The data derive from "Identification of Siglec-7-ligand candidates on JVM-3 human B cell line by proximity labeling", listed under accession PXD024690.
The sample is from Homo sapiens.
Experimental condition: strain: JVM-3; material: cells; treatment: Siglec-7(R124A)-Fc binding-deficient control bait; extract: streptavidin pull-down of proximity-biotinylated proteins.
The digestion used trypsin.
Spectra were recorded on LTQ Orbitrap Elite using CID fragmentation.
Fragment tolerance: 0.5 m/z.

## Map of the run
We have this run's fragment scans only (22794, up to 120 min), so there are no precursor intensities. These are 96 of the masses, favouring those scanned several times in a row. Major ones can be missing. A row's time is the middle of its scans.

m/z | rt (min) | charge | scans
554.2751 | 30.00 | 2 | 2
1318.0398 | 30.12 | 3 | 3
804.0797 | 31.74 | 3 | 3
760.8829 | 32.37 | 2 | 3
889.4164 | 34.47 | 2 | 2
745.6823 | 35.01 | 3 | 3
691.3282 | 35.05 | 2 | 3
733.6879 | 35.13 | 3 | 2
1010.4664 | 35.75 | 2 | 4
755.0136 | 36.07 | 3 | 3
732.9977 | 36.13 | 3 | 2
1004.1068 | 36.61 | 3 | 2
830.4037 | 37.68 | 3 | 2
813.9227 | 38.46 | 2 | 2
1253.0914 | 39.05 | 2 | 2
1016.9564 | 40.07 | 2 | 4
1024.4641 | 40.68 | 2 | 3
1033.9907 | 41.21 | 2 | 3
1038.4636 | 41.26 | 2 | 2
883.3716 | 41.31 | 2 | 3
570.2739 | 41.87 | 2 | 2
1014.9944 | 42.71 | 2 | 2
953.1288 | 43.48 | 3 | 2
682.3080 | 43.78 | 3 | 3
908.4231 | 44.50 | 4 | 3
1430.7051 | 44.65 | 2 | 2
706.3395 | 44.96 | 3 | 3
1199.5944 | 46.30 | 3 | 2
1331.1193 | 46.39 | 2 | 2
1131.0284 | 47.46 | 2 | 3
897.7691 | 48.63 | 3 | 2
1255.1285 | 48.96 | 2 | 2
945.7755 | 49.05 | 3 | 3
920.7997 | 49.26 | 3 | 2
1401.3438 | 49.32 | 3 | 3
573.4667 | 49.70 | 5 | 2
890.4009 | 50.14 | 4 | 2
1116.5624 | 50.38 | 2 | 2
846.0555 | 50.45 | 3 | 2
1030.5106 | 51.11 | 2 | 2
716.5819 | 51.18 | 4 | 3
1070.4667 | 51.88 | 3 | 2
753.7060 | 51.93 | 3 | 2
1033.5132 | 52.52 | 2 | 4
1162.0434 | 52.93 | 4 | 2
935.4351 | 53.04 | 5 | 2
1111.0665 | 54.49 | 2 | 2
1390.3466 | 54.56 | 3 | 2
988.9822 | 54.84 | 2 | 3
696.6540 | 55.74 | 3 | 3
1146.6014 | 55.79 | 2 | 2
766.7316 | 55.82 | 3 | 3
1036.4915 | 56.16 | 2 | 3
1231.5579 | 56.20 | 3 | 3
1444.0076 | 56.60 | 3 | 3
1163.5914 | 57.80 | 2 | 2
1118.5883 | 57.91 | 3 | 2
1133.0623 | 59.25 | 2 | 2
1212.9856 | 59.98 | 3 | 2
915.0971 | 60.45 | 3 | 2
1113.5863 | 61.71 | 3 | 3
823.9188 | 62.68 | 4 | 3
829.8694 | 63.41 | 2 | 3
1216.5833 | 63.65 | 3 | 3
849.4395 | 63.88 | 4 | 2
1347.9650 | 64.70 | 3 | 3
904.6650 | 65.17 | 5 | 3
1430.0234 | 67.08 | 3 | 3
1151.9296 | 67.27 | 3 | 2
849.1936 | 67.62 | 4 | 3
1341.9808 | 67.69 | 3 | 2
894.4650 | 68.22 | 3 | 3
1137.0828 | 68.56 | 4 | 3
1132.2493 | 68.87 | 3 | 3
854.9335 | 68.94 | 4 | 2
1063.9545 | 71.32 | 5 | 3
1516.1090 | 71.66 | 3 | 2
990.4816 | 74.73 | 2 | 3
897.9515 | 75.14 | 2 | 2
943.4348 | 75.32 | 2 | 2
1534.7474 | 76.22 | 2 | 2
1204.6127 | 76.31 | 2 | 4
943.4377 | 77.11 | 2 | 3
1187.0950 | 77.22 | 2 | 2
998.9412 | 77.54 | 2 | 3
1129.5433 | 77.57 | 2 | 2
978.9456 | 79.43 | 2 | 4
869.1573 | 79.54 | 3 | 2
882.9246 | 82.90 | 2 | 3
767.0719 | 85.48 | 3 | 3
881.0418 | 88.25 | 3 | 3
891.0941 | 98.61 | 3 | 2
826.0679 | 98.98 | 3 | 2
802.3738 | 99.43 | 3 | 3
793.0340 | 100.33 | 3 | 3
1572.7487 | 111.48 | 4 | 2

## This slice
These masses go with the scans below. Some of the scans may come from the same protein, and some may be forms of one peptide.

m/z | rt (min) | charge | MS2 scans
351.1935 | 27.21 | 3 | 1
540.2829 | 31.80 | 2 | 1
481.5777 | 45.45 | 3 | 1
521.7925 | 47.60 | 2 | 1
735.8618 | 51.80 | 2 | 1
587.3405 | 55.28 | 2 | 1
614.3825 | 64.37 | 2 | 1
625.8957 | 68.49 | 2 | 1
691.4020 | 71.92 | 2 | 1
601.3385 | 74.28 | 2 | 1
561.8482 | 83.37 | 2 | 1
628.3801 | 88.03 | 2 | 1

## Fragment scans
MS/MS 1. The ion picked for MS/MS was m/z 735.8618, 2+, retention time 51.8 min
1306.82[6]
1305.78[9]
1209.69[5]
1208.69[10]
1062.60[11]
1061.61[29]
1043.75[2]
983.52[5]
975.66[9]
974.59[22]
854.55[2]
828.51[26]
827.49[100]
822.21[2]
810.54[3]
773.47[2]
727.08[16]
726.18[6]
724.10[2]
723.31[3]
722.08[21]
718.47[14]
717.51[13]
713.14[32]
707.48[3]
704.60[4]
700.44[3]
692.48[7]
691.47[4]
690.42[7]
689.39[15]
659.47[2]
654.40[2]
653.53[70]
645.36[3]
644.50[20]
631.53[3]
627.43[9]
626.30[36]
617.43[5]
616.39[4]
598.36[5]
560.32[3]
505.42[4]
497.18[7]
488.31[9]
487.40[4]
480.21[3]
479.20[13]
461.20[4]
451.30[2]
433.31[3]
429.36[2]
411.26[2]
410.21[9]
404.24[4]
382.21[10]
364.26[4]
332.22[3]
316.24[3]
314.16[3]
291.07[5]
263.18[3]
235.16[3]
Peak assignments: 827.49 is y7 | 653.53 is y11(2+) | 626.30 is b5-H2O | 1061.61 is y9 | 828.51 is y7 iso1 | 974.59 is y8 | 644.50 is b5 or y11-H2O(2+) | 727.08 is prec-H2O(2+) | 479.20 is b4-H2O | 1062.60 is y9 iso1 | 1208.69 is y10 | 382.21 is a3 | 975.66 is y8 iso1 | 410.21 is b3 | 1305.78 is y11 | 488.31 is y4 | 627.43 is b5-H2O iso1 | 497.18 is b4 | 1306.82 is y11 iso1 | 617.43 is y5 | 983.52 is b8 | 1209.69 is y10 iso1 | 616.39 is a5 | 235.16 is a2 | 263.18 is b2 | 810.54 is y7-NH3 | 854.55 is b7 | 411.26 is b3 iso1
ID: (fo)-HPFSFPLENQAR
Match confidence: strong
Close rivals: nothing close

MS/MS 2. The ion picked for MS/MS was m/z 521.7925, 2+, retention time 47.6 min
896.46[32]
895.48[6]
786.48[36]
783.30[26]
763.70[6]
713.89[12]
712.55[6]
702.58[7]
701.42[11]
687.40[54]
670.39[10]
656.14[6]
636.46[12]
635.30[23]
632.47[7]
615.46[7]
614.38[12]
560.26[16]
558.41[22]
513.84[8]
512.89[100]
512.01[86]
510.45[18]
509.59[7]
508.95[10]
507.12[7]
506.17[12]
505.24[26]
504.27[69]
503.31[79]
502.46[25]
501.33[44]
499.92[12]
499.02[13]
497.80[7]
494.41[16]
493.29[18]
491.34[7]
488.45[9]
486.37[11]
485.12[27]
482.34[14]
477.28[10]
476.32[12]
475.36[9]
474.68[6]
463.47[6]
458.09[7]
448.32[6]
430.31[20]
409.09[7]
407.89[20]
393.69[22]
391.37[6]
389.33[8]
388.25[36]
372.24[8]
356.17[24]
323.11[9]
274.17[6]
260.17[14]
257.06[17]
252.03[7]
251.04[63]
Peak assignments: 512.89 is prec-H2O(2+) | 687.40 is y6 | 786.48 is y7 | 896.46 is b8 | 485.12 is b4 | 783.30 is b7 | 356.17 is b3 | 393.69 is y7(2+) | 558.41 is y5 | 430.31 is y4 | 257.06 is b2 | 260.17 is y2 | 670.39 is y6-NH3 or b6
ID: (fo)-EVVEQGLLK
Match confidence: strong
Close rivals: nothing close

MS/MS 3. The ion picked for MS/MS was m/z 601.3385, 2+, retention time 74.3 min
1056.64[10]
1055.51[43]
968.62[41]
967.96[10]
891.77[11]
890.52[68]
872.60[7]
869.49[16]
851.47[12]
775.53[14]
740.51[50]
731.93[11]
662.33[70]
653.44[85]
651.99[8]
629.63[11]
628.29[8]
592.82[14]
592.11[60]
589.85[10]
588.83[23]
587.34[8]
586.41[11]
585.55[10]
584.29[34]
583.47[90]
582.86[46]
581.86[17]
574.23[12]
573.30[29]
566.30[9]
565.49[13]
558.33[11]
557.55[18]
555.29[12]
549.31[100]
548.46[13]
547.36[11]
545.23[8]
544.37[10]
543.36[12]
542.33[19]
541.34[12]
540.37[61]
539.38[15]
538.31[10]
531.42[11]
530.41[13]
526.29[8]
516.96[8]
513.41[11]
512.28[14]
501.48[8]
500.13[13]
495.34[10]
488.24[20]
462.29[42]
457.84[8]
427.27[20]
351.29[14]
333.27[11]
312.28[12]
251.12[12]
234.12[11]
Peak assignments: 549.31 is y5 | 653.44 is b6 | 662.33 is y6 | 890.52 is y8 | 540.37 is b5 | 592.11 is prec-H2O(2+) | 740.51 is b7 | 1055.51 is b10 | 462.29 is y4 | 968.62 is b9 | 427.27 is b4 | 869.49 is b8 | 775.53 is y7 | 851.47 is b8-H2O | 312.28 is b3 | 541.34 is b5 iso1 | 234.12 is y2 | 333.27 is y3 | 495.34 is y9(2+) | 1056.64 is b10 iso1 | 872.60 is y8-H2O
ID: (fo)-ALVDILSEVSK
Match confidence: strong
Close rivals: nothing close

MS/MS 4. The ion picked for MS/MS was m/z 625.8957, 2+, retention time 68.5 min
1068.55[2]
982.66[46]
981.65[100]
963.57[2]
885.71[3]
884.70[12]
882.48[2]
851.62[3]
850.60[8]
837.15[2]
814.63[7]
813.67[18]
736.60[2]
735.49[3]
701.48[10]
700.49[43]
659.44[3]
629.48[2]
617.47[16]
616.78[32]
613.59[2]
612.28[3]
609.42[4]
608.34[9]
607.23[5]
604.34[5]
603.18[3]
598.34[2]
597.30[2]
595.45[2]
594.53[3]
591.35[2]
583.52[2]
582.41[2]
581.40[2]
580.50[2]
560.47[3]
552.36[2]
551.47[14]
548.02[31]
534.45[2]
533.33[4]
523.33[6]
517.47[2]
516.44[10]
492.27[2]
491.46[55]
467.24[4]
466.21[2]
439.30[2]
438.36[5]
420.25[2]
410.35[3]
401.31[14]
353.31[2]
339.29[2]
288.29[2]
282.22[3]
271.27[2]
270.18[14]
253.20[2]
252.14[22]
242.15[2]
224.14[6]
Peak assignments: 981.65 is y9 | 491.46 is y9(2+) | 982.66 is y9 iso1 | 700.49 is y6 | 616.78 is prec-H2O(2+) | 548.02 is y10(2+) | 252.14 is b2-H2O | 813.67 is y7 | 551.47 is b5 | 270.18 is b2 | 401.31 is y3 | 884.70 is y8 | 701.48 is y6 iso1 | 516.44 is y4 | 850.60 is b8 | 814.63 is y7 iso1 | 438.36 is b4 | 533.33 is b5-H2O | 885.71 is y8 iso1 | 851.62 is b8 iso1 | 594.53 is a6 | 735.49 is b7 | 410.35 is a4 | 552.36 is b5 iso1 | 629.48 is y5 | 288.29 is y2 | 439.30 is b4 iso1 | 517.47 is y4 iso1 | 339.29 is a3 | 736.60 is b7 iso1
ID: (fo)-KLPAIALDLLR
Match confidence: strong
Close rivals: nothing close

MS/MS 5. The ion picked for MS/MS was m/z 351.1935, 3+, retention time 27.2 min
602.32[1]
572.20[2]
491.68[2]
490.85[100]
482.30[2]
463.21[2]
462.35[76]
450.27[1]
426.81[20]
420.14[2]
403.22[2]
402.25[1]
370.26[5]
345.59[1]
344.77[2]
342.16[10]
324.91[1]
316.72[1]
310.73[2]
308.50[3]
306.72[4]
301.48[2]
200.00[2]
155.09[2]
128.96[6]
Peak assignments: 490.85 is y9(2+) | 462.35 is y8(2+) | 426.81 is y7(2+) | 128.96 is b2 | 370.26 is y6(2+) | 308.50 is y8(3+) | 403.22 is y3 | 602.32 is y5 | 450.27 is b5
ID: AGALHAQVER
Match confidence: very strong
Close rivals: nothing close

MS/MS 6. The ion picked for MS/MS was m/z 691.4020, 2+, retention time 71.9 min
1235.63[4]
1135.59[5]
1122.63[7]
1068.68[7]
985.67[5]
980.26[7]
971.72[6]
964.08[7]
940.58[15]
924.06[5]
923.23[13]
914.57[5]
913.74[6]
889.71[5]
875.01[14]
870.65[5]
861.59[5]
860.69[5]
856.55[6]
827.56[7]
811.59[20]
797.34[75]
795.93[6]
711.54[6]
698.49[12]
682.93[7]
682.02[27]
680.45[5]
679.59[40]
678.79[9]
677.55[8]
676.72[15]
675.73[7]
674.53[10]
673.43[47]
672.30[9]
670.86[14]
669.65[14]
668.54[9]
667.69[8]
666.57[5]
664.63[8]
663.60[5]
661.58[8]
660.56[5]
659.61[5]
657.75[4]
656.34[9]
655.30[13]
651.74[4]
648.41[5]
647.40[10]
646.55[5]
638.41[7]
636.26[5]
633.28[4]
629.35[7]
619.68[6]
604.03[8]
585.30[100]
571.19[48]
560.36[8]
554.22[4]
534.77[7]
Peak assignments: 585.30 is y5 | 797.34 is b7 | 571.19 is b5 | 811.59 is y7 | 940.58 is y8 | 698.49 is y6 | 1122.63 is b10 | 1068.68 is y9 | 1235.63 is b11 | 554.22 is b5-NH3
ID: (fo)-ATLQEILPEVLK
Match confidence: moderate
Close rivals: AT(fo)LQEILPEVLK (very weak)

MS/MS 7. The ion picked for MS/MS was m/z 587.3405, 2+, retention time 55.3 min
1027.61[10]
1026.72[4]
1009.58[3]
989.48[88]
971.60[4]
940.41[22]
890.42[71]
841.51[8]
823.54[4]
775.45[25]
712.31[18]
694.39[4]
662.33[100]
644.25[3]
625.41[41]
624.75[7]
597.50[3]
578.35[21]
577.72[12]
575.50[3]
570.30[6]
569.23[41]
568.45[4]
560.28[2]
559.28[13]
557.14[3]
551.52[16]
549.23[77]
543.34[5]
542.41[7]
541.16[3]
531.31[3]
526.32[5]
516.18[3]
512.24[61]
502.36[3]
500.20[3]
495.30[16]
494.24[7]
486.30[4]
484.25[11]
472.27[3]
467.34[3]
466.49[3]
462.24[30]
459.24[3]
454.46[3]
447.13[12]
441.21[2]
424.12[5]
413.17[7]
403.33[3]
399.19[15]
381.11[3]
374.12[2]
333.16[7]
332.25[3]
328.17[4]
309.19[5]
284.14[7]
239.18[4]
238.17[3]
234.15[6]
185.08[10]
Against scan 3, the neutral mass is about 28.00 Da lighter. The peaks in common include scan 3's y2, y3, y4, y5, y6, y7, y8 and y9(2+). Shifted by that mass: that scan's b3 to 284.14, b4 to 399.19, b5 to 512.24, b6 to 625.41, b7 to 712.31.
Peak assignments: 662.33 is y6 | 989.48 is y9 | 549.23 is y5 | 890.42 is y8 | 512.24 is b5 | 625.41 is b6 | 462.24 is y4 | 775.45 is y7 | 940.41 is b9 | 578.35 is prec-H2O(2+) | 712.31 is b7 | 495.30 is y9(2+) | 399.19 is b4 | 484.25 is a5 | 185.08 is b2 | 1027.61 is b10 | 841.51 is b8 | 284.14 is b3 | 494.24 is b5-H2O | 333.16 is y3 | 234.15 is y2 | 694.39 is b7-H2O | 644.25 is y6-H2O | 531.31 is y5-H2O | 1009.58 is b10-H2O | 381.11 is b4-H2O
ID: ALVDILSEVSK
Match confidence: very strong
Close rivals: nothing close

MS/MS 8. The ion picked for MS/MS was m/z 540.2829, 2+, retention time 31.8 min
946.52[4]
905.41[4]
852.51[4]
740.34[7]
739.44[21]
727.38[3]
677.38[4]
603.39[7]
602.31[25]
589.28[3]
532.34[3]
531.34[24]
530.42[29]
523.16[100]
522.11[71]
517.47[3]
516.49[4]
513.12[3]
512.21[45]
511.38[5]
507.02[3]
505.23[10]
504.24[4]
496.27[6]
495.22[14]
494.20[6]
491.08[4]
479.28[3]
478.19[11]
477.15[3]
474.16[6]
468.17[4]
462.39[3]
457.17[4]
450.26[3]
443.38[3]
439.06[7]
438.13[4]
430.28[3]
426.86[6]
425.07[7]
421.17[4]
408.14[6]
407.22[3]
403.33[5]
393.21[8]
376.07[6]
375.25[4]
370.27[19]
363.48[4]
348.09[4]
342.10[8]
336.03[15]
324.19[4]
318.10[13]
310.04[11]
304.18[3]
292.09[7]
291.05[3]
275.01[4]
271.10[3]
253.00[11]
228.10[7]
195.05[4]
Against scan 5, the neutral mass is about 27.99 Da heavier. Recurring here: that scan's y3, y5 and y6(2+). Shifted by that mass: that scan's b5 to 478.19.
Peak assignments: 602.31 is y5 | 739.44 is y6 | 370.27 is y6(2+) | 478.19 is b5 | 228.10 is b3 | 740.34 is y6 iso1 | 603.39 is y5 iso1 | 403.33 is y3 | 852.51 is y7 | 677.38 is b7 | 304.18 is y2 | 479.28 is b5 iso1
ID: (fo)-AGALHAQVER
Match confidence: moderate
Close rivals: nothing close

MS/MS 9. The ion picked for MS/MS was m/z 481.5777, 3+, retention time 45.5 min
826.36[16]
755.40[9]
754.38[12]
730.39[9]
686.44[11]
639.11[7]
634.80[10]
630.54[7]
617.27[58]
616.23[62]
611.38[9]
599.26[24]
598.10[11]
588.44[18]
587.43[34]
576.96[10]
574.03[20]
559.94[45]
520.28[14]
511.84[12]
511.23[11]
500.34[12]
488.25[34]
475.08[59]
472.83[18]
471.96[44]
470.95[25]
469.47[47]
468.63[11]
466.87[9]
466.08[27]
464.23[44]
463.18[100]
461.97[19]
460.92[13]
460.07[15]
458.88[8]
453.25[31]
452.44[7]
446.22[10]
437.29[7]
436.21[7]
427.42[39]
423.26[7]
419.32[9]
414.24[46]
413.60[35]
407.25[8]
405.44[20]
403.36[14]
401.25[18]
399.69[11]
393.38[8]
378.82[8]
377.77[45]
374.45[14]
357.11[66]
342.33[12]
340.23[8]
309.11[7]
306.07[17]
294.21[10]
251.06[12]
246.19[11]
Peak assignments: 357.11 is b6(2+) | 616.23 is b5 | 413.60 is b7(2+) | 488.25 is y4 | 599.26 is b10(2+) or y5-H2O | 826.36 is b7 | 246.19 is y2 | 634.80 is b11(2+) | 730.39 is y6
ID: HPFSFPLENQAR
Match confidence: very strong
Close rivals: nothing close

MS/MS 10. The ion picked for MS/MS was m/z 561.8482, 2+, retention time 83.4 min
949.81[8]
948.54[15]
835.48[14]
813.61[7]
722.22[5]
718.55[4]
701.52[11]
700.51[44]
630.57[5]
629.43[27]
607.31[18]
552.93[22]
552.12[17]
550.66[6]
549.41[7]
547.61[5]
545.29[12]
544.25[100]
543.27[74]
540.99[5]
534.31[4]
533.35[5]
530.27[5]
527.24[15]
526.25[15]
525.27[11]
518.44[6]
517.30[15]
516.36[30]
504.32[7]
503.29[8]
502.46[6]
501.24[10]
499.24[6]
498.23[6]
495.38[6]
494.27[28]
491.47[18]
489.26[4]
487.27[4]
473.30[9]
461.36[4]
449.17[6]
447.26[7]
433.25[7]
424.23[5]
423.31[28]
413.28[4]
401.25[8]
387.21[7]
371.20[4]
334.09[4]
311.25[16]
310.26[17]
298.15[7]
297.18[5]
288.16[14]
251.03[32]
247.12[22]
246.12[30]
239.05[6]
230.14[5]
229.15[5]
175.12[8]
Compared with scan 4, the neutral mass is about 128.10 Da lighter. Shared peaks include scan 4's y2, y3, y4, y5, y6, y7 and y9(2+). Moved by the same mass: scan 4's b4 to 310.26 (b3 here), b5 to 423.31 (b4 here), b7 to 607.31 (b6 here).
Peak assignments: 700.51 is y6 | 516.36 is y4 | 494.27 is b5 | 423.31 is b4 | 629.43 is y5 | 552.93 is prec-H2O(2+) | 607.31 is b6 | 491.47 is y9(2+) | 310.26 is b3 | 948.54 is b9 | 835.48 is b8 | 288.16 is y2 | 701.52 is y6 iso1 | 175.12 is y1 | 401.25 is y3 | 813.61 is y7 | 499.24 is y4-NH3 | 495.38 is b5 iso1 | 239.05 is b2 | 498.23 is y4-H2O | 630.57 is y5 iso1 | 424.23 is b4 iso1
ID: (fo)-LPAIALDLLR
Match confidence: strong
Close rivals: nothing close

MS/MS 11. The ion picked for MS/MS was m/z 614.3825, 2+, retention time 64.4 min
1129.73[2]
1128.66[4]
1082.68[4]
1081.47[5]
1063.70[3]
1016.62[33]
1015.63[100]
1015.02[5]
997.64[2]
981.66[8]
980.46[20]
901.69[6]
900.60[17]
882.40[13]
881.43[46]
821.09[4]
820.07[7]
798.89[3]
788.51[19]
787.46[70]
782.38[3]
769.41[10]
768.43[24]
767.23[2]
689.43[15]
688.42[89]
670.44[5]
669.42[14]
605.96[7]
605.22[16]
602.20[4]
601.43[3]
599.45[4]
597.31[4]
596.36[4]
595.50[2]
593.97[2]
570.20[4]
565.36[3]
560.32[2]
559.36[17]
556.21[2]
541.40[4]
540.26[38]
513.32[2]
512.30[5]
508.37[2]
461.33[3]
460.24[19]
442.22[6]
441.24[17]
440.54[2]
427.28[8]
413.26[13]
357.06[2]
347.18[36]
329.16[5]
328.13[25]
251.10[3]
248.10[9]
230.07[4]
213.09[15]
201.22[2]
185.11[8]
Peak assignments: 1015.63 is y9 | 688.42 is y6 | 787.46 is y7 | 881.43 is b8 | 540.26 is b5 | 347.18 is y3 | 1016.62 is y9 iso1 | 328.13 is b3 | 768.43 is b7 | 980.46 is b9 | 788.51 is y7 iso1 | 460.24 is y4 | 559.36 is y5 | 900.60 is y8 | 441.24 is b4 | 605.22 is prec-H2O(2+) | 689.43 is y6 iso1 | 213.09 is b2 | 669.42 is b6 | 882.40 is b8 iso1 | 413.26 is a4 | 248.10 is y2 | 185.11 is a2 | 981.66 is b9 iso1 | 901.69 is y8 iso1 | 512.30 is a5 | 1081.47 is b10 | 1128.66 is y10 | 230.07 is y2-H2O | 1063.70 is b10-H2O | 461.33 is y4 iso1 | 508.37 is y9(2+) | 560.32 is y5 iso1 | 1129.73 is y10 iso1 | 997.64 is y9-H2O
ID: VLDLVEVLVTK
Match confidence: very strong
Close rivals: nothing close

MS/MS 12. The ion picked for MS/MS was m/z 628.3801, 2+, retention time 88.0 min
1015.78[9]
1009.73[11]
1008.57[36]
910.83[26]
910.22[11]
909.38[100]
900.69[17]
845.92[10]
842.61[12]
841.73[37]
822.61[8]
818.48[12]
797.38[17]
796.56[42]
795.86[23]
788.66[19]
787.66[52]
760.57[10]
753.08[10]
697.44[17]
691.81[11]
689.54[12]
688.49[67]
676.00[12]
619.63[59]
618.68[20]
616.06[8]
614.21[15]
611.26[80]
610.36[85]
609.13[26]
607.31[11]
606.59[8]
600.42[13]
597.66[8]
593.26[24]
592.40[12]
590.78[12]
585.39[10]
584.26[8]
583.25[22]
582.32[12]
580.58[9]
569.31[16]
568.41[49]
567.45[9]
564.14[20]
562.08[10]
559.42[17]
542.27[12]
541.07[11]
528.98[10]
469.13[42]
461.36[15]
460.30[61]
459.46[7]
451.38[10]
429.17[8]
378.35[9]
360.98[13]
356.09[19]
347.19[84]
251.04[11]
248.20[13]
Against scan 11, this peptide measures about 28.00 Da heavier. Shared peaks include scan 11's y2, y3, y4, y5, y6, y7, y8 and y9. Shifted by that mass: that scan's b3 to 356.09, b4 to 469.13, b5 to 568.41, b6 to 697.44, b7 to 796.56.
Peak assignments: 909.38 is b8 | 347.19 is y3 | 688.49 is y6 | 460.30 is y4 | 619.63 is prec-H2O(2+) | 787.66 is y7 | 568.41 is b5 | 796.56 is b7 | 469.13 is b4 | 1008.57 is b9 | 356.09 is b3 | 788.66 is y7 iso1 | 797.38 is b7 iso1 | 900.69 is y8 | 697.44 is b6 | 559.42 is y5 | 569.31 is b5 iso1 | 461.36 is y4 iso1 | 248.20 is y2 | 689.54 is y6 iso1 | 910.22 is b8 iso1 | 1009.73 is b9 iso1 | 1015.78 is y9
ID: (fo)-VLDLVEVLVTK
Match confidence: strong
Close rivals: nothing close

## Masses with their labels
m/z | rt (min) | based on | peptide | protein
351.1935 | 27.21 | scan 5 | AGALHAQVER | MYBBP1A
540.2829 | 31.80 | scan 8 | (fo)-AGALHAQVER (uncertain) | MYBBP1A, if the peptide is right
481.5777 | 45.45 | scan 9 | HPFSFPLENQAR | MYBBP1A
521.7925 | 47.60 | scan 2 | (fo)-EVVEQGLLK | MYBBP1A
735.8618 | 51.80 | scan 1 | (fo)-HPFSFPLENQAR | MYBBP1A
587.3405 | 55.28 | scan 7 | ALVDILSEVSK | MYBBP1A
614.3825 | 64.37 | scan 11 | VLDLVEVLVTK | MYBBP1A
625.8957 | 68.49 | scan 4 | (fo)-KLPAIALDLLR | MYBBP1A
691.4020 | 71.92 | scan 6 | (fo)-ATLQEILPEVLK (site uncertain) | MYBBP1A
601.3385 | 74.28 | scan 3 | (fo)-ALVDILSEVSK | MYBBP1A
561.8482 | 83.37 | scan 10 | (fo)-LPAIALDLLR | MYBBP1A
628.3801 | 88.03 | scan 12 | (fo)-VLDLVEVLVTK | MYBBP1A

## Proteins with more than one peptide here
- Scans 1, 2, 3, 4, 5, 6, 7, 9, 10, 11 and 12: 8 peptides of Myb-binding protein 1A (MYBBP1A, Q9BQG0). These scans cover residues 180-202, 263-273, 287-295, 499-510, 828-838 and 897-906 of its 1328 residues. Scan 8 may belong here too.